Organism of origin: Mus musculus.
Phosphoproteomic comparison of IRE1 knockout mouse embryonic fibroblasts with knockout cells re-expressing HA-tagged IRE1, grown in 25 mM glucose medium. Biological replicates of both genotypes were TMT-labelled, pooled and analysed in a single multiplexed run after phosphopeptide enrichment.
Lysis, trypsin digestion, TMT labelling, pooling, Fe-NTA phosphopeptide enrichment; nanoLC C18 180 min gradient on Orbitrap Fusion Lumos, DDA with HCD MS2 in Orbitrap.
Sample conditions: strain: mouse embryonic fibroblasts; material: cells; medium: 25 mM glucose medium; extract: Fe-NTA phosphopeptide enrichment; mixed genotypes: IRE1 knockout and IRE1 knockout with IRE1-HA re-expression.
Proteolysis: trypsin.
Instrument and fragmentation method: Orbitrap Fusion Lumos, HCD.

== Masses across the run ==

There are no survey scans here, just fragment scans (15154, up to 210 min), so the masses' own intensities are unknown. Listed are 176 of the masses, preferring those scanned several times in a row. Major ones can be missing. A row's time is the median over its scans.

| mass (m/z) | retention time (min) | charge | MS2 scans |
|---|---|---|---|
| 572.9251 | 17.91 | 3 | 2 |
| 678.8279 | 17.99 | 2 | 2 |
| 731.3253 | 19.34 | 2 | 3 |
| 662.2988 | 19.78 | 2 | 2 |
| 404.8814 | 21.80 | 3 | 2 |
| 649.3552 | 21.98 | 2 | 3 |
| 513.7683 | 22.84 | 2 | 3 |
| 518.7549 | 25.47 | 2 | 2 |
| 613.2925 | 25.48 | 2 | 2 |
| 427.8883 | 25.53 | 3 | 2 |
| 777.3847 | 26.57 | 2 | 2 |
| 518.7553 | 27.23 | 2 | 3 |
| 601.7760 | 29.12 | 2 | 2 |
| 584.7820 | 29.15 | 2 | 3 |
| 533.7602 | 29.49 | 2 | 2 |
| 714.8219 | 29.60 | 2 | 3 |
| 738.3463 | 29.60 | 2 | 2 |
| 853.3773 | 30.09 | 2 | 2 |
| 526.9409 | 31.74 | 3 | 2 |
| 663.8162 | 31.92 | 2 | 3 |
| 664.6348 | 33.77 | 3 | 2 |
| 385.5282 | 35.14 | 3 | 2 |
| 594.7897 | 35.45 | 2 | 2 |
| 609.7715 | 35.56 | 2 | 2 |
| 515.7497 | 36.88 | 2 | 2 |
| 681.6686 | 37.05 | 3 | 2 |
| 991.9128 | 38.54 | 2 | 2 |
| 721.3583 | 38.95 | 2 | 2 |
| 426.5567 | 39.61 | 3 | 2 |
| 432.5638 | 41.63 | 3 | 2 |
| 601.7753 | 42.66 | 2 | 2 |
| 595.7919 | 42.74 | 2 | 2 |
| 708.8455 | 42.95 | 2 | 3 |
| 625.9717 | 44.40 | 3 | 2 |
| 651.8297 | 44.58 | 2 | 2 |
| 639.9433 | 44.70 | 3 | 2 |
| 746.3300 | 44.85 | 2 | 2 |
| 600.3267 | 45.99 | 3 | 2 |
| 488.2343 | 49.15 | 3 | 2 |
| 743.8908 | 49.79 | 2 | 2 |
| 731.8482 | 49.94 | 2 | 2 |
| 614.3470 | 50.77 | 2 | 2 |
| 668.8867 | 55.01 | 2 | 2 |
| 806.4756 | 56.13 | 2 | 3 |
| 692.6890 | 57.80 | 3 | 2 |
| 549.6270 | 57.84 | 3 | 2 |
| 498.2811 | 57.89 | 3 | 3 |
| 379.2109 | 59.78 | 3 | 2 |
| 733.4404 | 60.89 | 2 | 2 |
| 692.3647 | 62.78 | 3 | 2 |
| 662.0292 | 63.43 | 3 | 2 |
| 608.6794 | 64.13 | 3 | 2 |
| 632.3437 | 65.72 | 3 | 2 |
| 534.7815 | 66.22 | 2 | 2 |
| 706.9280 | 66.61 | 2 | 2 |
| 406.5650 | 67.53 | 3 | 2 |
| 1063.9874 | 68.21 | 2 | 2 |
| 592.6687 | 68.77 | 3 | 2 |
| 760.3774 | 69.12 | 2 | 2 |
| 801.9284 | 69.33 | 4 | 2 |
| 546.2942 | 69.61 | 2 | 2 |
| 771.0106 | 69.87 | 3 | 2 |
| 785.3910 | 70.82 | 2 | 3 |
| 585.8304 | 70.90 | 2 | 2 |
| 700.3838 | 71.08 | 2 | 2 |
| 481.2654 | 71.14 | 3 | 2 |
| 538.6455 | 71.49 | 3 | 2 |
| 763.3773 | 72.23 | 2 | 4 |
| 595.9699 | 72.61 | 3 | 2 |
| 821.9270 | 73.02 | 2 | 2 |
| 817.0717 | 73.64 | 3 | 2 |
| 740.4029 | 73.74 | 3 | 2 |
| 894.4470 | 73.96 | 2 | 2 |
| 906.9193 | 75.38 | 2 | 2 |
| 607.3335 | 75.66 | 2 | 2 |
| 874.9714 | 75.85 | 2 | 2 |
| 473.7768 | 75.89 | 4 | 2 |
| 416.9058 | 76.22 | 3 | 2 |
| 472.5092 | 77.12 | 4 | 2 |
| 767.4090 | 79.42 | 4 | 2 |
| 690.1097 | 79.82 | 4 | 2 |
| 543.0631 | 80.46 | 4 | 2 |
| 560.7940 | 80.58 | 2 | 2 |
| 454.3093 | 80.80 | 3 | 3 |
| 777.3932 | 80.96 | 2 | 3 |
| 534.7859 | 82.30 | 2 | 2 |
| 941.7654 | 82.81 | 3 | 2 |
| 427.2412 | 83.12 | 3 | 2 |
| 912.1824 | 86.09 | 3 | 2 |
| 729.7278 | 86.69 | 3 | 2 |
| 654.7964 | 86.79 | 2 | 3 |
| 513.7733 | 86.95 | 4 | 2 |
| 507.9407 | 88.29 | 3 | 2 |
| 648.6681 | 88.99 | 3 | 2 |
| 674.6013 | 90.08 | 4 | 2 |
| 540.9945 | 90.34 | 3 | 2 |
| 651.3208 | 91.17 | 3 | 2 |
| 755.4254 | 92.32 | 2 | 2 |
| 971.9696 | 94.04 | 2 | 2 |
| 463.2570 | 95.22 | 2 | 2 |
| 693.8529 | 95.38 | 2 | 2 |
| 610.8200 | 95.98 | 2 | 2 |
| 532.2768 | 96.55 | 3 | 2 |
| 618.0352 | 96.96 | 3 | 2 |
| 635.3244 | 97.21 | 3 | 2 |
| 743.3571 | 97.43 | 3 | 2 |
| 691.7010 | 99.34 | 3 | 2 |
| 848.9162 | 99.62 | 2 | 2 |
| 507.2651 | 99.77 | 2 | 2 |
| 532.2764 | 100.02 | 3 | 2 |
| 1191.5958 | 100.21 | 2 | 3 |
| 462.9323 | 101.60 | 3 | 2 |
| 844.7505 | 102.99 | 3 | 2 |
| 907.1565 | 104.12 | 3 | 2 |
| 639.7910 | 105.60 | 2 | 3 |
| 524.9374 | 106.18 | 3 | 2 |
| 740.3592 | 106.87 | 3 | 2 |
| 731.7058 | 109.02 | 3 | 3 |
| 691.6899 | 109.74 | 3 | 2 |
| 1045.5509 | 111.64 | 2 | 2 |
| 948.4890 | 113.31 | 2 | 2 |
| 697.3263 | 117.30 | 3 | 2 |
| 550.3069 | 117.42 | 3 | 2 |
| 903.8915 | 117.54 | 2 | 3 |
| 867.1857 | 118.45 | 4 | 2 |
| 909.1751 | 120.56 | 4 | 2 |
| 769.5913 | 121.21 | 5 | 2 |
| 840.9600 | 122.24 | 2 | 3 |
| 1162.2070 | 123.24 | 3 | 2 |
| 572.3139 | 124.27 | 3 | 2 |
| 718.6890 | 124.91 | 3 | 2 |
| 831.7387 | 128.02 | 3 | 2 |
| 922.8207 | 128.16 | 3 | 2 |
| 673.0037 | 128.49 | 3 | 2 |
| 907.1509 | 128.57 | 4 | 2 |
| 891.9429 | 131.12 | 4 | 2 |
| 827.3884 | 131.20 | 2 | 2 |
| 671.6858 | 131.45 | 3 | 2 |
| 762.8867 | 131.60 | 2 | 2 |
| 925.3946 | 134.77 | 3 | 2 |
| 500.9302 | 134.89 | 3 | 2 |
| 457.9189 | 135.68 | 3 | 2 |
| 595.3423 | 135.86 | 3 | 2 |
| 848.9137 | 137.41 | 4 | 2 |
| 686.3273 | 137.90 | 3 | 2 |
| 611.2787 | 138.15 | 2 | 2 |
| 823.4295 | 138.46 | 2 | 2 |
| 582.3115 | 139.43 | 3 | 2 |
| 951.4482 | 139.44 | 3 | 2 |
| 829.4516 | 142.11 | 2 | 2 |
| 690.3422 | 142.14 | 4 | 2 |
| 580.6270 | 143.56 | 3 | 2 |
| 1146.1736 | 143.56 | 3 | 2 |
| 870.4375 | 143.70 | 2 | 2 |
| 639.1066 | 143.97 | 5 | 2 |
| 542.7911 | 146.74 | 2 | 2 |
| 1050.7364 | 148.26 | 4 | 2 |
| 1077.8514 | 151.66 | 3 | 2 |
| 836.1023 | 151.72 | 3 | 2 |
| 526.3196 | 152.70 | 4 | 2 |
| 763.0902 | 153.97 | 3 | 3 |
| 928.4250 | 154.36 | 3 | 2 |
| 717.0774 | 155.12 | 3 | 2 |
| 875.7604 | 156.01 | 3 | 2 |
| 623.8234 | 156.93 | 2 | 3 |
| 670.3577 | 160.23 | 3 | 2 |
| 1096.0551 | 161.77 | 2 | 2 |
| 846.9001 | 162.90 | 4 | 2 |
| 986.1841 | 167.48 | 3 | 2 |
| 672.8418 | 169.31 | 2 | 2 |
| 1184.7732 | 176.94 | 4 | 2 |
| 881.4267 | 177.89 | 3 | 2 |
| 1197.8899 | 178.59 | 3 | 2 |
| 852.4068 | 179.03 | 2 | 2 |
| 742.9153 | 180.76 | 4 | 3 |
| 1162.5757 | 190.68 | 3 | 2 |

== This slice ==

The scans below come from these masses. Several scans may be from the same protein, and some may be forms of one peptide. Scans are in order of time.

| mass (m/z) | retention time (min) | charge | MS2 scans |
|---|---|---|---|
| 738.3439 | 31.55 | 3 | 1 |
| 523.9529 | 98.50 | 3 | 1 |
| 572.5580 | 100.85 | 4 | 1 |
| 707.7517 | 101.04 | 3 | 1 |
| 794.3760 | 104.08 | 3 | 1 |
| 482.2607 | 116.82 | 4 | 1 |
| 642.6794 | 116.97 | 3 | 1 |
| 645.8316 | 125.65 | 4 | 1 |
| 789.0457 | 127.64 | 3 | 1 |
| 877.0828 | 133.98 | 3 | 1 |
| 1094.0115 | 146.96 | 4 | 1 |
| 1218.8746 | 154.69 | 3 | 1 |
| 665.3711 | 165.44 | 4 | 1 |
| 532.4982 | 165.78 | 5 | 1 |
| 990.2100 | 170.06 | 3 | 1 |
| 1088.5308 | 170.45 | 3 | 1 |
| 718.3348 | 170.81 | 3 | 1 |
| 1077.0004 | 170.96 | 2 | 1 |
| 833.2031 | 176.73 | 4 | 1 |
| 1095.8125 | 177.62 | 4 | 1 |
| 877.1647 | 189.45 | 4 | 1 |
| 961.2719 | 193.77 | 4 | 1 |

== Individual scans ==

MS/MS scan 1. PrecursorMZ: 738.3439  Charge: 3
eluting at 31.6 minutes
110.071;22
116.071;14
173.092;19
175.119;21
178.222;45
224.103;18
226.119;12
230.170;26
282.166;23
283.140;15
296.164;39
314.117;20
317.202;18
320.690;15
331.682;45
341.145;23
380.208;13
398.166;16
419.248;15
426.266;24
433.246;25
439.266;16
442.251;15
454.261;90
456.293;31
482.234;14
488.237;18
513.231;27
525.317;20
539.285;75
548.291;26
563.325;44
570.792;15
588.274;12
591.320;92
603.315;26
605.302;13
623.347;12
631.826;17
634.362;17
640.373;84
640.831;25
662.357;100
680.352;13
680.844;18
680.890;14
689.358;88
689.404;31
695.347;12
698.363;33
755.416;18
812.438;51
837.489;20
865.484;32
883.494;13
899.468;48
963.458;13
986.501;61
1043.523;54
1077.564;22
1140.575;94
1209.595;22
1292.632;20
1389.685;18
Suggested sequence: [TMT6plex]-SHHAPM[Oxidation]S[Phospho]PGSSGGGGQPLAR
Posterior probability: 0.99
Protein: AT-rich interactive domain-containing protein 1A (Arid1a, A2BH40)
Peak identities: 175.12 y1 | 456.29 y4 | 755.42 y8 | 812.44 y9 | 899.47 y10 | 986.50 y11 | 1043.52 y12 | 1140.58 y13 | 570.79 y13++ | 317.20 b1 | 454.26 b2 | 591.32 b3 | 296.16 b3++ | 662.36 b4 | 331.68 b4++ | 380.21 b5++ | 439.27 y4-NH3 | 1209.60 y14-H3PO4 | 605.30 y14-H3PO4++ | 488.24 b7-H3PO4++ | 426.27 a2 | 563.33 a3 | 634.36 a4 | 226.12 internal QP | 283.14 internal GQP | 110.07 imm(H) | 230.17 cleaved tag

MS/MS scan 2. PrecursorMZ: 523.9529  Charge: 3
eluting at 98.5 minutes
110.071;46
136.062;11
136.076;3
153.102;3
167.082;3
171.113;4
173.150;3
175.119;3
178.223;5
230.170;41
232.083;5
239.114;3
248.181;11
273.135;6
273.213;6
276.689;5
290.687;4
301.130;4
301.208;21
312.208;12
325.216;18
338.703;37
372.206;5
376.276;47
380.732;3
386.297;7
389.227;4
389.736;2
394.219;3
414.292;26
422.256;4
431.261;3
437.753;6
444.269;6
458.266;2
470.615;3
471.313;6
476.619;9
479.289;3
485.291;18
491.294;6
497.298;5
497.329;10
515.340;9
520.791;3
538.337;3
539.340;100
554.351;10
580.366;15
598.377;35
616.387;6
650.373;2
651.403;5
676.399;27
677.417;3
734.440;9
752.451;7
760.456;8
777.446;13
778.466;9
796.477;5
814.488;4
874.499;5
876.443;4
Suggested sequence: [TMT6plex]-ALTT[Phospho]PTHYK[TMT6plex]
Posterior probability: 0.95
Protein: Nuclear pore complex protein Nup98-Nup96 (Nup98, Q6PFD9)
Peak identities: 376.28 y1 | 539.34 y2 | 676.40 y3 | 338.70 y3++ | 777.45 y4 | 389.23 y4++ | 874.50 y5 | 437.75 y5++ | 301.21 b1 | 414.29 b2 | 515.34 b3 | 497.33 b3-H2O | 598.38 b4-H3PO4 | 796.48 b6-H3PO4 | 876.44 b6-H2O | 273.21 a1 | 386.30 a2 | 491.29 precursor-H3PO4+++ | 239.11 internal TH | 273.14 internal HY-CO | 301.13 internal HY | 110.07 imm(H) | 136.08 imm(Y) | 230.17 cleaved tag

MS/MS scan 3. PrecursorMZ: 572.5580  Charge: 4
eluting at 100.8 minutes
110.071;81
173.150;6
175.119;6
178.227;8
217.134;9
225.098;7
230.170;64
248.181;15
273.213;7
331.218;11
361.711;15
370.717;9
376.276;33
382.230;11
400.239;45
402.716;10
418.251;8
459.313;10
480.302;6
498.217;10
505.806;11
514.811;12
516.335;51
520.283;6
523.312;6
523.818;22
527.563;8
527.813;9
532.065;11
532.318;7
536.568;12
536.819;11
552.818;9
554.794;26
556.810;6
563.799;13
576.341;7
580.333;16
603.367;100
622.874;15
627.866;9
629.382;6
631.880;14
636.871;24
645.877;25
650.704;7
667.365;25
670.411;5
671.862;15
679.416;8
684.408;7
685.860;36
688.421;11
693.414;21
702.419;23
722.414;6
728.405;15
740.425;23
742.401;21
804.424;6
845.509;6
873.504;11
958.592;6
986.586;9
Suggested sequence: [TMT6plex]-TS[Phospho]PSK[TMT6plex]SPFLHSGM[Oxidation]K[TMT6plex]
Posterior probability: 0.55
Lower-ranked matches: [TMT6plex]-TSPSK[TMT6plex]S[Phospho]PFLHSGM[Oxidation]K[TMT6plex], probability 0.35; [TMT6plex]-TSPS[Phospho]K[TMT6plex]SPFLHSGM[Oxidation]K[TMT6plex], probability 0.05
The site of the modification is ambiguous.
Protein: AT-rich interactive domain-containing protein 1A (Arid1a, A2BH40)
Peak identities (best match): 376.28 y1 | 523.31 y2 | 580.33 y3 | 667.37 y4 | 804.42 y5 | 402.72 y5++ | 331.22 b1 | 498.22 b2 | 520.28 b5++ | 563.80 b6++ | 685.86 b8++ | 742.40 b9++ | 459.31 y2-CH4SO | 516.34 y3-CH4SO | 603.37 y4-CH4SO | 740.43 y5-CH4SO | 370.72 y5-CH4SO++ | 400.24 b2-H3PO4 | 514.81 b6-H3PO4++ | 554.79 b6-H2O++ | 636.87 b8-H3PO4++ | 693.41 b9-H3PO4++ | 629.38 internal PSK[TMT6plex]S | 873.50 internal PSK[TMT6plex]SPF | 110.07 imm(H) | 230.17 cleaved tag

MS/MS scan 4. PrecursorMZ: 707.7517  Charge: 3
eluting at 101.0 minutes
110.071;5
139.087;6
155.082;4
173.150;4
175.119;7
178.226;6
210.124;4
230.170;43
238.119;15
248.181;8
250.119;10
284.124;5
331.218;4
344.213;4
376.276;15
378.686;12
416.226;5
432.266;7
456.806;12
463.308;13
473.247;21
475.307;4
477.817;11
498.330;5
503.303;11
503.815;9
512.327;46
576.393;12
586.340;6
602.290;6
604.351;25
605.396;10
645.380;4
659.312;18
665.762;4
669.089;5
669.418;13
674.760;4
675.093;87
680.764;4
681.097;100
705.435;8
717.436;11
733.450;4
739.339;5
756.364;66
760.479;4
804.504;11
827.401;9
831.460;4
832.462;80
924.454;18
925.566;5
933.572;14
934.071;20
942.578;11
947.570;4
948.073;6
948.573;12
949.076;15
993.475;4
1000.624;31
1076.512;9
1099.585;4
Suggested sequence: [TMT6plex]-NK[TMT6plex]PRS[Phospho]PVVELSK[TMT6plex]
Posterior probability: 0.99
Protein: Beta-adrenergic receptor kinase 1 (Grk2, Q99MK8)
Peak identities: 376.28 y1 | 463.31 y2 | 576.39 y3 | 705.44 y4 | 804.50 y5 | 1000.62 y7 | 344.21 b1 | 477.82 b4++ | 512.33 b5-H3PO4++ | 675.09 precursor-H3PO4+++ | 230.17 cleaved tag

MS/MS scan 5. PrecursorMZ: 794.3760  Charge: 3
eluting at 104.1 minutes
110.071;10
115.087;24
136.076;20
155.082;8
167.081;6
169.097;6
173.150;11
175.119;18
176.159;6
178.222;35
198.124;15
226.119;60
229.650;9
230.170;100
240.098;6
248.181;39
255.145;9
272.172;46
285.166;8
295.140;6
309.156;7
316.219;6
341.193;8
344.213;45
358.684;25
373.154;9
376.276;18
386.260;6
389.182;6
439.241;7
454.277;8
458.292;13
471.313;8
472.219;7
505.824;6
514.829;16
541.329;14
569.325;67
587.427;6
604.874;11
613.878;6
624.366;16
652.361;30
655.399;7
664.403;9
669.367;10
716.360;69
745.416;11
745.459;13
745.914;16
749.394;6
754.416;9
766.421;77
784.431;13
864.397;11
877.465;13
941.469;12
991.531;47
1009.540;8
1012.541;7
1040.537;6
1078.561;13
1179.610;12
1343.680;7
Suggested sequence: [TMT6plex]-NPQM[Oxidation]PQYTSPQPGSALS[Phospho]PR
Posterior probability: 0.99
Protein: AT-rich interactive domain-containing protein 1A (Arid1a, A2BH40)
Peak identities: 175.12 y1 | 272.17 y2 | 864.40 y8 | 344.21 b1 | 569.33 b3 | 716.36 b4 | 941.47 b6 | 255.15 y2-NH3 | 341.19 y3-H3PO4 | 454.28 y4-H3PO4 | 669.37 y7-H3PO4 | 766.42 y8-H3PO4 | 991.53 y10-H3PO4 | 1078.56 y11-H3PO4 | 1179.61 y12-H3PO4 | 652.36 b4-CH4SO | 1040.54 b7-CH4SO | 316.22 a1 | 541.33 a3 | 155.08 internal PG | 198.12 internal PQ-CO | 226.12 internal PQ | 373.15 internal PQM[Oxidation] | 389.18 internal PQY | 136.08 imm(Y) | 230.17 cleaved tag

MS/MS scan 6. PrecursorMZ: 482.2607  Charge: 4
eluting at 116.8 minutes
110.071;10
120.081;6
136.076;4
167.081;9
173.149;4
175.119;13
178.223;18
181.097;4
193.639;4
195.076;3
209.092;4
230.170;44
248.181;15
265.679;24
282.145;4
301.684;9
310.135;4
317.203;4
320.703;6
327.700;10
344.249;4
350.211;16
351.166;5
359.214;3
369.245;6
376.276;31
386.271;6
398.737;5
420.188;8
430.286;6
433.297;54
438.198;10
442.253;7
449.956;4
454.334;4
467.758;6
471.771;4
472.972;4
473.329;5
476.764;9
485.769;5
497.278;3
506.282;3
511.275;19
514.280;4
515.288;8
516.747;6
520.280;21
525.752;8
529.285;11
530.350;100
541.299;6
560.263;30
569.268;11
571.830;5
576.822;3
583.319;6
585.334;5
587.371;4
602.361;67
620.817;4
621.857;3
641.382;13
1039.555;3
Suggested sequence: [TMT6plex]-RFS[Phospho]PPSSSLQPGK[TMT6plex]
Posterior probability: 0.99
Protein: Runt-related transcription factor 2 (Runx2, Q08775)
Peak identities: 376.28 y1 | 433.30 y2 | 530.35 y3 | 265.68 y3++ | 386.27 b1 | 193.64 b1++ | 641.38 y4-NH3 | 602.36 b3-H3PO4 | 301.68 b3-H3PO4++ | 350.21 b4-H3PO4++ | 398.74 b5-H3PO4++ | 442.25 b6-H3PO4++ | 485.77 b7-H3PO4++ | 525.75 b7-H2O++ | 529.29 b8-H3PO4++ | 569.27 b8-H2O++ | 282.15 internal PPS | 120.08 imm(F) | 230.17 cleaved tag

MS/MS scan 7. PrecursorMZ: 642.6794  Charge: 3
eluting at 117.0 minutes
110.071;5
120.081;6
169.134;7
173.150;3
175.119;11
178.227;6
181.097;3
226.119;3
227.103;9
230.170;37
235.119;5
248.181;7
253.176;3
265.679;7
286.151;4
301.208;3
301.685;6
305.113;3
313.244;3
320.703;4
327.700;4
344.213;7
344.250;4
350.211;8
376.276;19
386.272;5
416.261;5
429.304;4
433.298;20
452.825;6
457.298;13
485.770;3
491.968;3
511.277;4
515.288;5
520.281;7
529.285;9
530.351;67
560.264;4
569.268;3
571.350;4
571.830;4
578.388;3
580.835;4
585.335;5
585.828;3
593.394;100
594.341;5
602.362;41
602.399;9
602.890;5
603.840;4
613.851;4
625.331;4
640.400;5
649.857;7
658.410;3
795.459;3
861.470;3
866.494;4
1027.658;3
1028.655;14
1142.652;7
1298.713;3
The same neutral mass as scan 6, in a different charge state and at about the same time. The peaks in common include scan 6's b1, y1, y2, y3 and y3++.
Suggested sequence: [TMT6plex]-RFS[Phospho]PPSSSLQPGK[TMT6plex]
Posterior probability: 0.99
Protein: Runt-related transcription factor 2 (Runx2, Q08775)
Peak identities: 376.28 y1 | 433.30 y2 | 530.35 y3 | 265.68 y3++ | 658.41 y4 | 613.85 y10++ | 386.27 b1 | 640.40 y4-H2O | 602.36 b3-H3PO4 | 301.69 b3-H3PO4++ | 350.21 b4-H3PO4++ | 485.77 b7-H3PO4++ | 529.29 b8-H3PO4++ | 569.27 b8-H2O++ | 585.83 b9-H3PO4++ | 1298.71 b10-H3PO4 | 649.86 b10-H3PO4++ | 120.08 imm(F) | 230.17 cleaved tag

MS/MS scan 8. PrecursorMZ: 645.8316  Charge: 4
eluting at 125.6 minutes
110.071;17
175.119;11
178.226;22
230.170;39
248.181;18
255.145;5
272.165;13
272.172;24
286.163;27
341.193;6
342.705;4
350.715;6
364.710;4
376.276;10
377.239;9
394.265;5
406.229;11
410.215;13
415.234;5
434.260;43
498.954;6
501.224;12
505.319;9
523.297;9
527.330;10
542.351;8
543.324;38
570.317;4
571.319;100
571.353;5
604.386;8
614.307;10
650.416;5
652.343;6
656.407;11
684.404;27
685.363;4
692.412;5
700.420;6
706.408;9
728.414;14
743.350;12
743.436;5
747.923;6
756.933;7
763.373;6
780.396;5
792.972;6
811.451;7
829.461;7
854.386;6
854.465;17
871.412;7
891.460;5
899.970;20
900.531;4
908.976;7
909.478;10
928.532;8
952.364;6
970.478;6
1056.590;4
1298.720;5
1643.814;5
Suggested sequence: [TMT6plex]-FGHIPSK[TMT6plex]GETVQEIC[Carbamidomethyl]S[Phospho]PR
Posterior probability: 0.99
Protein: Nuclear pore complex protein Nup98-Nup96 (Nup98, Q6PFD9)
Peak identities: 175.12 y1 | 272.17 y2 | 377.24 b1 | 434.26 b2 | 571.32 b3 | 286.16 b3++ | 684.40 b4 | 342.71 b4++ | 706.41 b9++ | 756.93 b10++ | 255.15 y2-NH3 | 341.19 y3-H3PO4 | 501.22 y4-H3PO4 | 614.31 y5-H3PO4 | 743.35 y6-H3PO4 | 871.41 y7-H3PO4 | 952.36 y7-NH3 | 970.48 y8-H3PO4 | 899.97 y14-H3PO4++ | 747.92 b10-H2O++ | 543.32 a3 | 656.41 a4 | 542.35 internal PSK[TMT6plex] | 728.41 internal PSK[TMT6plex]GE | 829.46 internal PSK[TMT6plex]GET | 110.07 imm(H) | 230.17 cleaved tag

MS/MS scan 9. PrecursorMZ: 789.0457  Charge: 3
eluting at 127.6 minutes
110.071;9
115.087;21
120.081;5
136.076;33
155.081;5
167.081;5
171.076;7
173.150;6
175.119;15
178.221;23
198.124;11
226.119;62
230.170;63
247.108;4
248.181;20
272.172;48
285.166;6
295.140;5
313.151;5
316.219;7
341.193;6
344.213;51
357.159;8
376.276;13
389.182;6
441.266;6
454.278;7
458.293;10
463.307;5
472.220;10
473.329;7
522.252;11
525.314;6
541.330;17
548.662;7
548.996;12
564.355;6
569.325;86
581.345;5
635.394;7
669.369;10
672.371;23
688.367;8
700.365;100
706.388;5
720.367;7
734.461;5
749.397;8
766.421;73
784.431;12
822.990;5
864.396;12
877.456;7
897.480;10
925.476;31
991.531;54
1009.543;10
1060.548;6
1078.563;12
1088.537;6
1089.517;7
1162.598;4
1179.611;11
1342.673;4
Against scan 5, the neutral mass is about 15.99 Da lighter. The peaks in common include scan 5's b1, b3, y1, y2 and y8. Shifted by that mass: scan 5's b4 to 700.37, b6 to 925.48.
Suggested sequence: [TMT6plex]-NPQMPQYTSPQPGSALS[Phospho]PR
Posterior probability: 0.99
Protein: AT-rich interactive domain-containing protein 1A (Arid1a, A2BH40)
Peak identities: 175.12 y1 | 272.17 y2 | 864.40 y8 | 1089.52 y10 | 344.21 b1 | 441.27 b2 | 569.33 b3 | 700.37 b4 | 925.48 b6 | 1088.54 b7 | 341.19 y3-H3PO4 | 454.28 y4-H3PO4 | 525.31 y5-H3PO4 | 669.37 y7-H3PO4 | 766.42 y8-H3PO4 | 991.53 y10-H3PO4 | 1078.56 y11-H3PO4 | 1179.61 y12-H3PO4 | 1342.67 y13-H3PO4 | 316.22 a1 | 541.33 a3 | 672.37 a4 | 897.48 a6 | 1060.55 a7 | 155.08 internal PG | 198.12 internal PQ-CO | 226.12 internal PQ | 295.14 internal SPQ-H2O | 313.15 internal SPQ | 357.16 internal PQM | 389.18 internal PQY | 136.08 imm(Y) | 230.17 cleaved tag

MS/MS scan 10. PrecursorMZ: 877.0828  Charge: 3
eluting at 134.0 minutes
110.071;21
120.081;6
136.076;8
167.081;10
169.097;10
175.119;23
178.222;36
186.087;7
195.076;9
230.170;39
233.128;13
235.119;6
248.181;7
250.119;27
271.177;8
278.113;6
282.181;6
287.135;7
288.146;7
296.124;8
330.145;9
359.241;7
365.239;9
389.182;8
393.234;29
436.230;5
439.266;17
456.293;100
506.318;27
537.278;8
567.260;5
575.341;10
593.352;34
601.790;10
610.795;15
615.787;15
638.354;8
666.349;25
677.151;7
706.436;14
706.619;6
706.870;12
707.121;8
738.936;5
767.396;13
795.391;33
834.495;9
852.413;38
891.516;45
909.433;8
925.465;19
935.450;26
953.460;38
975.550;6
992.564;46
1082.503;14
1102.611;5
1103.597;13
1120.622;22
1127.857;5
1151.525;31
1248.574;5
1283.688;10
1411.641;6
Suggested sequence: [TMT6plex]-YLC[Carbamidomethyl]EGTES[Phospho]PYQTGQLHPAIR
Posterior probability: 0.99
Protein: Receptor-type tyrosine-protein phosphatase kappa (Ptprk, P35822)
Peak identities: 175.12 y1 | 359.24 y3 | 456.29 y4 | 593.35 y5 | 706.44 y6 | 834.50 y7 | 891.52 y8 | 992.56 y9 | 1120.62 y10 | 1283.69 y11 | 393.23 b1 | 506.32 b2 | 666.35 b3 | 795.39 b4 | 852.41 b5 | 953.46 b6 | 1082.50 b7 | 271.18 y2-NH3 | 439.27 y4-NH3 | 1102.61 y10-H2O | 1103.60 y10-NH3 | 935.45 b6-H2O | 1151.53 b8-H3PO4 | 1248.57 b9-H3PO4 | 1411.64 b10-H3PO4 | 365.24 a1 | 638.35 a3 | 767.40 a4 | 925.47 a6 | 169.10 internal PA | 186.09 internal GQ | 235.12 internal HP | 282.18 internal PAI | 287.14 internal QTG | 389.18 internal PYQ | 436.23 internal GQLH | 110.07 imm(H) | 136.08 imm(Y) | 230.17 cleaved tag

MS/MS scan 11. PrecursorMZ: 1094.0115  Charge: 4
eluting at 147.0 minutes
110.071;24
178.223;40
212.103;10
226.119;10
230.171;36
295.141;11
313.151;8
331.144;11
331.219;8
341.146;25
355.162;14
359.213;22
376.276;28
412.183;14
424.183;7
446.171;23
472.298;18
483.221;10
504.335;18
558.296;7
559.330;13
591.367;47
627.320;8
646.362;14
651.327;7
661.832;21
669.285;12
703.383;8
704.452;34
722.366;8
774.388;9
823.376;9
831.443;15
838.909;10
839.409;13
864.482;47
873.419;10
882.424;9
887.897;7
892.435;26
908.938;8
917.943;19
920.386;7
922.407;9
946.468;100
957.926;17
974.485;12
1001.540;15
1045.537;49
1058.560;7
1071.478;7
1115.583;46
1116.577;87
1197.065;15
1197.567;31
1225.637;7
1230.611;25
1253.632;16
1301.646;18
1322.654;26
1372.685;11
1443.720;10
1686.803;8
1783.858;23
Suggested sequence: [TMT6plex]-ELSSGQDVAHS[Phospho]PQESALC[Carbamidomethyl]GLDVPGGEAAADGGHC[Carbamidomethyl]LSQK[TMT6plex]
Posterior probability: 0.99
Protein: RNA N(6)-adenosine-methyltransferase METTL16 (Mettl16, Q9CQG2)
Peak identities: 376.28 y1 | 504.34 y2 | 591.37 y3 | 704.45 y4 | 864.48 y5 | 1001.54 y6 | 1058.56 y7 | 1115.58 y8 | 558.30 y8++ | 1230.61 y9 | 1301.65 y10 | 651.33 y10++ | 1372.69 y11 | 1443.72 y12 | 722.37 y12++ | 1686.80 y15 | 1783.86 y16 | 892.44 y16++ | 359.21 b1 | 472.30 b2 | 559.33 b3 | 646.36 b4 | 703.38 b5 | 831.44 b6 | 946.47 b7 | 1045.54 b8 | 1116.58 b9 | 1253.63 b10 | 627.32 b10++ | 823.38 b13++ | 887.90 b14++ | 1322.65 b11-H3PO4 | 661.83 b11-H3PO4++ | 774.39 b13-H3PO4++ | 838.91 b14-H3PO4++ | 882.42 b15-H3PO4++ | 922.41 b15-H2O++ | 917.94 b16-H3PO4++ | 957.93 b16-H2O++ | 974.49 b17-H3PO4++ | 1197.07 b21-H3PO4++ | 331.22 a1 | 1225.64 a10 | 212.10 internal PGG | 226.12 internal PQ | 331.14 internal LC[Carbamidomethyl]G | 341.15 internal PGGE | 355.16 internal PQE | 412.18 internal PGGEA | 446.17 internal C[Carbamidomethyl]GLD | 483.22 internal PGGEAA | 110.07 imm(H) | 230.17 cleaved tag | 839.41 b14-H3PO4++ isotope | 1197.57 b21-H3PO4++ isotope

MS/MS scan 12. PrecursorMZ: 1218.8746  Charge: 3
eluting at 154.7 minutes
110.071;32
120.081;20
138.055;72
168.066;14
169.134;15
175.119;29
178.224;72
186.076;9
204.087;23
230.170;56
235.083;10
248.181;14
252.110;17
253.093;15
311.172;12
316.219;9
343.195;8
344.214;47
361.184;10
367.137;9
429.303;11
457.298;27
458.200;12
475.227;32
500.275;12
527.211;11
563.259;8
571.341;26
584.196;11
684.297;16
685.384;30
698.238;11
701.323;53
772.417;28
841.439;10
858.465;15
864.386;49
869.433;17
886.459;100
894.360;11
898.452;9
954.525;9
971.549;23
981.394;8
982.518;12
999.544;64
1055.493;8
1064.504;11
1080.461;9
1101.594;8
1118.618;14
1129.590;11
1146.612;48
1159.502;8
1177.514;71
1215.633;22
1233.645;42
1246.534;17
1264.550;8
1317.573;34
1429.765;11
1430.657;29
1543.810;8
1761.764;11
Suggested sequence: [TMT6plex]-NLNNSNLFSPVNHDSEDLAS[Phospho]PSEYPENGER
Posterior probability: 0.99
Protein: Nuclear pore complex protein Nup98-Nup96 (Nup98, Q6PFD9)
Peak identities: 175.12 y1 | 361.18 y3 | 475.23 y4 | 701.32 y6 | 864.39 y7 | 1080.46 y9 | 1177.51 y10 | 344.21 b1 | 457.30 b2 | 571.34 b3 | 685.38 b4 | 772.42 b5 | 886.46 b6 | 999.54 b7 | 1146.61 b8 | 1233.65 b9 | 1429.77 b11 | 1543.81 b12 | 898.45 b14++ | 458.20 y4-NH3 | 684.30 y6-NH3 | 1159.50 y10-H2O | 1246.53 y11-H3PO4 | 1317.57 y12-H3PO4 | 1430.66 y13-H3PO4 | 1761.76 y16-H3PO4 | 869.43 b6-NH3 | 982.52 b7-NH3 | 1129.59 b8-NH3 | 1215.63 b9-H2O | 1055.49 b17-NH3++ | 316.22 a1 | 429.30 a2 | 858.47 a6 | 971.55 a7 | 1118.62 a8 | 252.11 internal NH | 253.09 internal HD | 311.17 internal PVN | 367.14 internal NHD | 527.21 internal PENGE | 563.26 internal PVNHD | 110.07 imm(H) | 120.08 imm(F) | 230.17 cleaved tag

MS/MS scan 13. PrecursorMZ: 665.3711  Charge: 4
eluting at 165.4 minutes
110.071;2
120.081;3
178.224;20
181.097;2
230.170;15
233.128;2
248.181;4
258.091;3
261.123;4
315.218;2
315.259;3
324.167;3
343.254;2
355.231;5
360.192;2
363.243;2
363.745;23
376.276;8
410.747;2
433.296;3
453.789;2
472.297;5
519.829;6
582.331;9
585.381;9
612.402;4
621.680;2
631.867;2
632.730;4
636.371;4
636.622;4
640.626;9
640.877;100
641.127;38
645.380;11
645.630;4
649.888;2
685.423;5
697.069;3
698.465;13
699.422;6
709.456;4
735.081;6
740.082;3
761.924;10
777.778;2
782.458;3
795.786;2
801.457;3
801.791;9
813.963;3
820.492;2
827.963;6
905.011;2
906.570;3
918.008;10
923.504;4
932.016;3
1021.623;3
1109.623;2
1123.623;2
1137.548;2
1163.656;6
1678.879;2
Suggested sequence: [TMT6plex]-IELLPSRPYVPC[Carbamidomethyl]PT[Phospho]PPRK[TMT6plex]
Posterior probability: 0.99
Protein: AT-rich interactive domain-containing protein 1A (Arid1a, A2BH40)
Peak identities: 376.28 y1 | 315.22 y3++ | 363.75 y4++ | 343.25 b1 | 472.30 b2 | 585.38 b3 | 698.47 b4 | 519.83 b7++ | 649.89 b9++ | 699.42 b10++ | 827.96 b12++ | 612.40 y3-NH3 | 709.46 y4-NH3 | 355.23 y4-NH3++ | 906.57 y6-H3PO4 | 453.79 y6-H3PO4++ | 1163.66 y8-H3PO4 | 582.33 y8-H3PO4++ | 631.87 y9-H3PO4++ | 761.92 y11-H3PO4++ | 932.02 y14-H3PO4++ | 1109.62 y17-H3PO4++ | 1021.62 b7-NH3 | 918.01 b14-H3PO4++ | 315.26 a1 | 640.88 precursor-H3PO4++++ | 233.13 internal PY-CO | 258.09 internal PC[Carbamidomethyl] | 261.12 internal PY | 360.19 internal PYV | 230.17 cleaved tag | 641.13 precursor-H3PO4++++ isotope

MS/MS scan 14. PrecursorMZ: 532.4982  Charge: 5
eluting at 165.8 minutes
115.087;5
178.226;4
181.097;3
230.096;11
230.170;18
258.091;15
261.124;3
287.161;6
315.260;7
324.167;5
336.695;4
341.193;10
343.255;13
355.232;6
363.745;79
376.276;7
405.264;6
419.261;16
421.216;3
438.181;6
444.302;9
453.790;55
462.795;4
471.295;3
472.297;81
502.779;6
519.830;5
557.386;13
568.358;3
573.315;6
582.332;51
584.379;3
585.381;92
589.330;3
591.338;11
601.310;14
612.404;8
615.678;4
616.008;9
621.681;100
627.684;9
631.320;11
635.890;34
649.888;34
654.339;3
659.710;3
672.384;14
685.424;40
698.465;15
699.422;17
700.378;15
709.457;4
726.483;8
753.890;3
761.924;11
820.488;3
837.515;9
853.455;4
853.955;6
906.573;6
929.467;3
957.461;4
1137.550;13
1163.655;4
The same neutral mass as scan 13, at another charge and at about the same time. Recurring here: that scan's b2, b3, b4, b7++, b9++, b10++, y1 and y4++.
Suggested sequence: [TMT6plex]-IELLPSRPYVPC[Carbamidomethyl]PT[Phospho]PPRK[TMT6plex]
Posterior probability: 0.99
Protein: AT-rich interactive domain-containing protein 1A (Arid1a, A2BH40)
Peak identities: 376.28 y1 | 726.48 y4 | 363.75 y4++ | 502.78 y6++ | 631.32 y8++ | 421.22 y8+++ | 654.34 y14+++ | 343.26 b1 | 472.30 b2 | 585.38 b3 | 698.47 b4 | 519.83 b7++ | 568.36 b8++ | 649.89 b9++ | 699.42 b10++ | 612.40 y3-NH3 | 709.46 y4-NH3 | 355.23 y4-NH3++ | 405.26 y5-H3PO4++ | 906.57 y6-H3PO4 | 453.79 y6-H3PO4++ | 1163.66 y8-H3PO4 | 582.33 y8-H3PO4++ | 761.92 y11-H3PO4++ | 315.26 a1 | 444.30 a2 | 557.39 a3 | 230.10 internal PC[Carbamidomethyl]-CO | 258.09 internal PC[Carbamidomethyl] | 261.12 internal PY | 341.19 internal PSR | 601.31 internal PSRPY | 700.38 internal PSRPYV | 230.17 cleaved tag

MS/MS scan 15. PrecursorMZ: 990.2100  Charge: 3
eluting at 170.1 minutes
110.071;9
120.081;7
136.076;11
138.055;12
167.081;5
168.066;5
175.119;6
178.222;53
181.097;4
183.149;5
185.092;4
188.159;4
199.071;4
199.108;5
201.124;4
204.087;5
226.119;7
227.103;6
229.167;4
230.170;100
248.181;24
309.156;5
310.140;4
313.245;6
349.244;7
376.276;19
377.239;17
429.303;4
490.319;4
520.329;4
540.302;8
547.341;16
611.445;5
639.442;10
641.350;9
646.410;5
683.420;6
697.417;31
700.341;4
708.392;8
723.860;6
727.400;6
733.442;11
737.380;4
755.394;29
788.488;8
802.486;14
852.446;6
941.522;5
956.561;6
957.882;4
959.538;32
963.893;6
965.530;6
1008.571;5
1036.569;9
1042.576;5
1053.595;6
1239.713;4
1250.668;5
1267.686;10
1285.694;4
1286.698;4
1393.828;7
Suggested sequence: [TMT6plex]-FYTNPIAK[TMT6plex]PIPQT[Phospho]PESVGNK[TMT6plex]
Posterior probability: 0.99
Protein: Nuclear pore complex protein Nup98-Nup96 (Nup98, Q6PFD9)
Peak identities: 376.28 y1 | 490.32 y2 | 547.34 y3 | 646.41 y4 | 733.44 y5 | 959.54 y7 | 377.24 b1 | 540.30 b2 | 641.35 b3 | 755.39 b4 | 852.45 b5 | 965.53 b6 | 1036.57 b7 | 1393.83 b8 | 697.42 b8++ | 802.49 b10++ | 941.52 y7-H2O | 1042.58 y8-H3PO4 | 1267.69 y10-H3PO4 | 737.38 b4-H2O | 956.56 b13-H3PO4++ | 349.24 a1 | 727.40 a4 | 1008.57 a7 | 199.11 internal PE-CO | 226.12 internal PQ | 227.10 internal PE | 429.30 internal AK[TMT6plex] | 639.44 internal PIAK[TMT6plex] | 120.08 imm(F) | 136.08 imm(Y) | 230.17 cleaved tag

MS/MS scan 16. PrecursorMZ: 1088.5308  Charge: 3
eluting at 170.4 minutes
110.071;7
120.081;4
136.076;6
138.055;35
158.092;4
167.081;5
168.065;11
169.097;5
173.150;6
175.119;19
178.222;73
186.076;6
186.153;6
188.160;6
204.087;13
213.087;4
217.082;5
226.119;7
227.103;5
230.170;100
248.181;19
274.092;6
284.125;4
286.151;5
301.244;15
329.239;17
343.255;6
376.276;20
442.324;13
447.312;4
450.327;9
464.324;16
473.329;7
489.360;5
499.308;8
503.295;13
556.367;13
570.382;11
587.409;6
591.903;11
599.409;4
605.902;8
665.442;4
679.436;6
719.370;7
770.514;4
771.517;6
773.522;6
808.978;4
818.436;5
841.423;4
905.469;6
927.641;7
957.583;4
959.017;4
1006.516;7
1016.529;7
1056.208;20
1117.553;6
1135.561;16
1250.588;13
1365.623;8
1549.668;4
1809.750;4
Suggested sequence: [TMT6plex]-VLQK[TMT6plex]PSVFGSDS[Phospho]DDDETSVSESLQR
Posterior probability: 0.95
Protein: Nuclear speckle splicing regulatory protein 1 (Nsrp1, Q5NCR9)
Peak identities: 175.12 y1 | 503.30 y4 | 719.37 y6 | 818.44 y7 | 905.47 y8 | 1006.52 y9 | 1135.56 y10 | 1250.59 y11 | 1365.62 y12 | 329.24 b1 | 442.32 b2 | 570.38 b3 | 927.64 b4 | 464.32 b4++ | 556.37 b6++ | 605.90 b7++ | 679.44 b8++ | 808.98 b11++ | 158.09 y1-NH3 | 286.15 y2-NH3 | 1117.55 y10-H2O | 1549.67 y14-H3PO4 | 301.24 a1 | 599.41 internal LQK[TMT6plex] | 120.08 imm(F) | 230.17 cleaved tag

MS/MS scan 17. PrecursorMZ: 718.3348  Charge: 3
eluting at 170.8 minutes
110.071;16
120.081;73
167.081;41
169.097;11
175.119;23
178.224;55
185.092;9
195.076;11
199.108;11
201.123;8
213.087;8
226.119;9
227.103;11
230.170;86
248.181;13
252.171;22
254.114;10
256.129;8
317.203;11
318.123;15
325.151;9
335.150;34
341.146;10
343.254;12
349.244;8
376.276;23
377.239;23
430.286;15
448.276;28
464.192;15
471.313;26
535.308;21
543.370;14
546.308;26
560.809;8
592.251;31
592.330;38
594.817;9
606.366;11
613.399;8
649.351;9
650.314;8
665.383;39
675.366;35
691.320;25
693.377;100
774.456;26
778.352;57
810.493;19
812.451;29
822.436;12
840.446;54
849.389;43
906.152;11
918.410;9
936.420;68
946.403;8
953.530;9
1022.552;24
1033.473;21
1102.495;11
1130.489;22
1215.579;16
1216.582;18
Suggested sequence: [TMT6plex]-FASGTFLS[Phospho]PSASVQEC[Carbamidomethyl]R
Posterior probability: 0.99
Protein: Nuclear pore complex protein Nup98-Nup96 (Nup98, Q6PFD9)
Peak identities: 175.12 y1 | 335.15 y2 | 464.19 y3 | 592.25 y4 | 691.32 y5 | 778.35 y6 | 849.39 y7 | 936.42 y8 | 1033.47 y9 | 377.24 b1 | 448.28 b2 | 535.31 b3 | 592.33 b4 | 693.38 b5 | 840.45 b6 | 953.53 b7 | 318.12 y2-NH3 | 918.41 y8-H2O | 1102.50 y10-H3PO4 | 1215.58 y11-H3PO4 | 675.37 b5-H2O | 822.44 b6-H2O | 1022.55 b8-H3PO4 | 349.24 a1 | 665.38 a5 | 812.45 a6 | 167.08 internal PS-H2O | 185.09 internal PS | 256.13 internal PSA | 120.08 imm(F) | 230.17 cleaved tag | 1216.58 y11-H3PO4 isotope

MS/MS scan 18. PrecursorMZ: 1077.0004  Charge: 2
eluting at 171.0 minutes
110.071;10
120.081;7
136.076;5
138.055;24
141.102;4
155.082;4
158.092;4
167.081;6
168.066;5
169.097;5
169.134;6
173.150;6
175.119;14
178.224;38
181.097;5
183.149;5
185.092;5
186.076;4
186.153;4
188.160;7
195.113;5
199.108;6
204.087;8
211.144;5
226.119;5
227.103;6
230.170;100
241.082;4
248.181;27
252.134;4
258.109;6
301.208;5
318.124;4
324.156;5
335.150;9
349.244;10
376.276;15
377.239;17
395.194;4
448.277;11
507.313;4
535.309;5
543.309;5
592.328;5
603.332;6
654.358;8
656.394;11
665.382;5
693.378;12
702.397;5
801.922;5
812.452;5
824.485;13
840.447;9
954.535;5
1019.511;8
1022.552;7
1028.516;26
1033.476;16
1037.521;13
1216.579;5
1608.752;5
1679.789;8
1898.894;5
Same neutral mass as scan 17, at another charge and at about the same time. Shared peaks include scan 17's b2, b3, b4, b5, b6, y1, y2 and y9.
Suggested sequence: [TMT6plex]-FASGTFLS[Phospho]PSASVQEC[Carbamidomethyl]R
Posterior probability: 0.99
Protein: Nuclear pore complex protein Nup98-Nup96 (Nup98, Q6PFD9)
Peak identities: 175.12 y1 | 335.15 y2 | 1033.48 y9 | 377.24 b1 | 448.28 b2 | 535.31 b3 | 592.33 b4 | 693.38 b5 | 840.45 b6 | 158.09 y1-NH3 | 318.12 y2-NH3 | 1022.55 b8-H3PO4 | 349.24 a1 | 507.31 a3 | 665.38 a5 | 812.45 a6 | 120.08 imm(F) | 230.17 cleaved tag

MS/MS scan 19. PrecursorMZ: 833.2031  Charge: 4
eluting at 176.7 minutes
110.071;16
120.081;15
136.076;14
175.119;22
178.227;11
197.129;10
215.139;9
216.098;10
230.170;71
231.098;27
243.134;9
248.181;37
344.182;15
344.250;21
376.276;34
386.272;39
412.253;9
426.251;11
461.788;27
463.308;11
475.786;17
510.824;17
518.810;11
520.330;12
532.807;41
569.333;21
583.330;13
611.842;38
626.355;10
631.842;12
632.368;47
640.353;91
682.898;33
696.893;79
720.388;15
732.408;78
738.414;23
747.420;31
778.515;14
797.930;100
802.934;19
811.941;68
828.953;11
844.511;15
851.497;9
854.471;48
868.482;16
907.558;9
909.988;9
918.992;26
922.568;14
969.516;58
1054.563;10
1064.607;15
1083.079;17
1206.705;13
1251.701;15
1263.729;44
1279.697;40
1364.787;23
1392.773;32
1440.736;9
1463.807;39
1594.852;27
Suggested sequence: [TMT6plex]-RPPPSSVNTGGITEIMAEGGELEFVK[TMT6plex]R
Posterior probability: 0.99
Protein: RNA N(6)-adenosine-methyltransferase METTL16 (Mettl16, Q9CQG2)
Peak identities: 175.12 y1 | 778.52 y4 | 907.56 y5 | 510.82 y6++ | 1206.71 y8 | 1263.73 y9 | 632.37 y9++ | 1463.81 y11 | 732.41 y11++ | 1594.85 y12 | 797.93 y12++ | 854.47 y13++ | 918.99 y14++ | 1054.56 y17++ | 1083.08 y18++ | 386.27 b1 | 851.50 b6 | 426.25 b6++ | 475.79 b7++ | 1064.61 b8 | 532.81 b8++ | 583.33 b9++ | 611.84 b10++ | 1279.70 b11 | 640.35 b11++ | 1392.77 b12 | 696.89 b12++ | 747.42 b13++ | 811.94 b14++ | 868.48 b15++ | 969.52 b17++ | 909.99 y14-H2O++ | 631.84 b11-NH3++ | 738.41 b13-H2O++ | 802.93 b14-H2O++ | 1251.70 a11 | 1364.79 a12 | 828.95 precursor-NH3++++ | 197.13 internal IT-H2O | 215.14 internal IT | 216.10 internal NT | 231.10 internal TE | 243.13 internal EI | 344.18 internal ITE | 120.08 imm(F) | 230.17 cleaved tag

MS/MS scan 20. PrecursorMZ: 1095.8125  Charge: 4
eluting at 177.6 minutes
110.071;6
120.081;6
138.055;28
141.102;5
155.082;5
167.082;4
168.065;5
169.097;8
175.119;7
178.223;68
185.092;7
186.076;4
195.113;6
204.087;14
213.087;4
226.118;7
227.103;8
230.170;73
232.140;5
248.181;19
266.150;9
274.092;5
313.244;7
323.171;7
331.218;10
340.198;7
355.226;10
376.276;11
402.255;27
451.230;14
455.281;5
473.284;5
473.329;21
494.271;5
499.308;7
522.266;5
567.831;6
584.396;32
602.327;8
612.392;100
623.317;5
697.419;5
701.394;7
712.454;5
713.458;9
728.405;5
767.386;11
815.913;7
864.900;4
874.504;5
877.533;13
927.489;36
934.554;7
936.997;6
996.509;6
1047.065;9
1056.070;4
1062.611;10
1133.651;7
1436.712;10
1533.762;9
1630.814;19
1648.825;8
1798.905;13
Suggested sequence: [TMT6plex]-TAPLPPAGQATTFQMTLNGK[TMT6plex]PAPPPQSQS[Phospho]PEVEQLGR
Posterior probability: 0.95
Protein: Nuclear pore complex protein Nup98-Nup96 (Nup98, Q6PFD9)
Peak identities: 175.12 y1 | 232.14 y2 | 473.28 y4 | 602.33 y5 | 701.39 y6 | 927.49 y8 | 864.90 y15++ | 331.22 b1 | 402.26 b2 | 499.31 b3 | 612.39 b4 | 877.53 b7 | 934.55 b8 | 1062.61 b9 | 1133.65 b10 | 996.51 y9-H3PO4 | 1436.71 y13-H3PO4 | 1533.76 y14-H3PO4 | 767.39 y14-H3PO4++ | 1630.81 y15-H3PO4 | 815.91 y15-H3PO4++ | 1798.91 y17-H3PO4 | 584.40 a4 | 141.10 internal AP-CO | 169.10 internal AP | 195.11 internal PP | 226.12 internal PQ | 227.10 internal PE | 266.15 internal PPA | 323.17 internal PPQ | 451.23 internal PPAGQ | 522.27 internal PPAGQA | 120.08 imm(F) | 230.17 cleaved tag

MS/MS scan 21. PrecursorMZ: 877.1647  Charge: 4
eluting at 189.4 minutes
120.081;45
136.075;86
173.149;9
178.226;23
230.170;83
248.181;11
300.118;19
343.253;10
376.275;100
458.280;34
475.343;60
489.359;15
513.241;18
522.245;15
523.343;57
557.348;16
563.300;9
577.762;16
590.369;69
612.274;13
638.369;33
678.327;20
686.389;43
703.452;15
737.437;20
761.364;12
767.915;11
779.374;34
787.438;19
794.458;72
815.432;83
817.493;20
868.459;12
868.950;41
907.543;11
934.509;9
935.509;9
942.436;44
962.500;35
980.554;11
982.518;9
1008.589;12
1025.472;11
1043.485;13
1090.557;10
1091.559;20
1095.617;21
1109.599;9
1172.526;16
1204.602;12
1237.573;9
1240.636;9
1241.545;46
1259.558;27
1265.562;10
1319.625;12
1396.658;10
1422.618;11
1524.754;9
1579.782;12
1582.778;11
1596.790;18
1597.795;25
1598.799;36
Suggested sequence: [TMT6plex]-LDVEEFQNDEEDLS[Phospho]PPVMEYNIDVK[TMT6plex]
Posterior probability: 0.99
Protein: E3 ubiquitin-protein ligase DZIP3 (Dzip3, Q7TPV2)
Peak identities: 376.28 y1 | 475.34 y2 | 590.37 y3 | 703.45 y4 | 817.49 y5 | 980.55 y6 | 1109.60 y7 | 1240.64 y8 | 343.25 b1 | 458.28 b2 | 557.35 b3 | 686.39 b4 | 815.43 b5 | 962.50 b6 | 1090.56 b7 | 1204.60 b8 | 1319.63 b9 | 787.44 a5 | 934.51 a6 | 120.08 imm(F) | 136.08 imm(Y) | 230.17 cleaved tag | 935.51 a6 isotope

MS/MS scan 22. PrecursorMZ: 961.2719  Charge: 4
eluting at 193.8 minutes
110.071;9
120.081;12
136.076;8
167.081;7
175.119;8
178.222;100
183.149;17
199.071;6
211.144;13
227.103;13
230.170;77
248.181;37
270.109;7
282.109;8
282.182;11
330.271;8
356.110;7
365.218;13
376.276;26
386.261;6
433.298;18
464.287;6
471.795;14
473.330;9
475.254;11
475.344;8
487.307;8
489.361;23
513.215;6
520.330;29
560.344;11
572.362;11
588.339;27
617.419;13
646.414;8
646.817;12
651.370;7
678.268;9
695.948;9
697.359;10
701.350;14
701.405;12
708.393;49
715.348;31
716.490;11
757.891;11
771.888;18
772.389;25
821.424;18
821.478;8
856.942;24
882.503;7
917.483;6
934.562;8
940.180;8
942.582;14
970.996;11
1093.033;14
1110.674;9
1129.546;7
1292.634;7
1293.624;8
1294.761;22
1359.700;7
Suggested sequence: [TMT6plex]-MNIPSTS[Phospho]PWSVPLPLATVFTVPSPAPEVQLK[TMT6plex]
Posterior probability: 0.65
Lower-ranked matches: [TMT6plex]-MNIPS[Phospho]TSPWSVPLPLATVFTVPSPAPEVQLK[TMT6plex], probability 0.15; [TMT6plex]-MNIPST[Phospho]SPWSVPLPLATVFTVPSPAPEVQLK[TMT6plex], probability 0.10
The site of the modification is ambiguous.
Protein: Nuclear pore complex protein Nup98-Nup96 (Nup98, Q6PFD9)
Peak identities (best match): 376.28 y1 | 489.36 y2 | 617.42 y3 | 716.49 y4 | 942.58 y6 | 471.80 y6++ | 1110.67 y8 | 1294.76 y10 | 821.48 y13++ | 475.25 b2 | 588.34 b3 | 560.34 a3 | 282.18 internal PLA | 120.08 imm(F) | 230.17 cleaved tag

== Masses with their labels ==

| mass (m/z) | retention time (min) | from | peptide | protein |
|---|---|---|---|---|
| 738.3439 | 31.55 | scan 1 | [TMT6plex]-SHHAPM[Oxidation]S[Phospho]PGSSGGGGQPLAR | Arid1a |
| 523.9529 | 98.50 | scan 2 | [TMT6plex]-ALTT[Phospho]PTHYK[TMT6plex] | Nup98 |
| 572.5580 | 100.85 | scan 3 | [TMT6plex]-TS[Phospho]PSK[TMT6plex]SPFLHSGM[Oxidation]K[TMT6plex] (site uncertain) | Arid1a |
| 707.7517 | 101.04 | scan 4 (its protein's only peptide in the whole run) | [TMT6plex]-NK[TMT6plex]PRS[Phospho]PVVELSK[TMT6plex] | Grk2 (rests on one peptide) |
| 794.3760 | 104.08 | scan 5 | [TMT6plex]-NPQM[Oxidation]PQYTSPQPGSALS[Phospho]PR | Arid1a |
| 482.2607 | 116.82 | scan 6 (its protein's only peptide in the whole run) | [TMT6plex]-RFS[Phospho]PPSSSLQPGK[TMT6plex] | Runx2 (rests on one peptide) |
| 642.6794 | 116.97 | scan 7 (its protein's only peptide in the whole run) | [TMT6plex]-RFS[Phospho]PPSSSLQPGK[TMT6plex] | Runx2 (rests on one peptide) |
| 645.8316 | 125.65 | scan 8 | [TMT6plex]-FGHIPSK[TMT6plex]GETVQEIC[Carbamidomethyl]S[Phospho]PR | Nup98 |
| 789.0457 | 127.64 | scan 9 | [TMT6plex]-NPQMPQYTSPQPGSALS[Phospho]PR | Arid1a |
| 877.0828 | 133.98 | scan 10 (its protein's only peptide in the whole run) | [TMT6plex]-YLC[Carbamidomethyl]EGTES[Phospho]PYQTGQLHPAIR | Ptprk (rests on one peptide) |
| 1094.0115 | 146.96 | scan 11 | [TMT6plex]-ELSSGQDVAHS[Phospho]PQESALC[Carbamidomethyl]GLDVPGGEAAADGGHC[Carbamidomethyl]LSQK[TMT6plex] | Mettl16 |
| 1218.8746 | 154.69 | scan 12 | [TMT6plex]-NLNNSNLFSPVNHDSEDLAS[Phospho]PSEYPENGER | Nup98 |
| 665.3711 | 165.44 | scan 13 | [TMT6plex]-IELLPSRPYVPC[Carbamidomethyl]PT[Phospho]PPRK[TMT6plex] | Arid1a |
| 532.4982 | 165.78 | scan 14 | [TMT6plex]-IELLPSRPYVPC[Carbamidomethyl]PT[Phospho]PPRK[TMT6plex] | Arid1a |
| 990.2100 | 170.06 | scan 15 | [TMT6plex]-FYTNPIAK[TMT6plex]PIPQT[Phospho]PESVGNK[TMT6plex] | Nup98 |
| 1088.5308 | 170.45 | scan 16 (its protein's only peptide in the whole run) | [TMT6plex]-VLQK[TMT6plex]PSVFGSDS[Phospho]DDDETSVSESLQR | Nsrp1 (rests on one peptide) |
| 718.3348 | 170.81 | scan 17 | [TMT6plex]-FASGTFLS[Phospho]PSASVQEC[Carbamidomethyl]R | Nup98 |
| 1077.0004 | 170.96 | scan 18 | [TMT6plex]-FASGTFLS[Phospho]PSASVQEC[Carbamidomethyl]R | Nup98 |
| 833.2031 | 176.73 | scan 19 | [TMT6plex]-RPPPSSVNTGGITEIMAEGGELEFVK[TMT6plex]R | Mettl16 |
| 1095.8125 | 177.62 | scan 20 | [TMT6plex]-TAPLPPAGQATTFQMTLNGK[TMT6plex]PAPPPQSQS[Phospho]PEVEQLGR | Nup98 |
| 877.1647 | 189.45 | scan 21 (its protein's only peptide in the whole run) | [TMT6plex]-LDVEEFQNDEEDLS[Phospho]PPVMEYNIDVK[TMT6plex] | Dzip3 (rests on one peptide) |
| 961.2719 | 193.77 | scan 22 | [TMT6plex]-MNIPSTS[Phospho]PWSVPLPLATVFTVPSPAPEVQLK[TMT6plex] (site uncertain) | Nup98 |

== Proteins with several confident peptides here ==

- Scans 1, 3, 5, 9, 13 and 14: 4 peptides of AT-rich interactive domain-containing protein 1A (Arid1a, A2BH40). These scans cover residues 359-378, 757-775, 1600-1613 and 1861-1878 of its 2283 residues.
- Scans 2, 8, 12, 15, 17, 18, 20 and 22: 7 peptides of Nuclear pore complex protein Nup98-Nup96 (Nup98, Q6PFD9). These scans cover residues 543-551, 604-633, 658-677, 906-942, 1012-1029, 1052-1068 and 1076-1106 of its 1816 residues.
- Scans 11 and 19: 2 peptides of RNA N(6)-adenosine-methyltransferase METTL16 (Mettl16, Q9CQG2). These scans cover residues 204-230 and 415-452 of its 553 residues.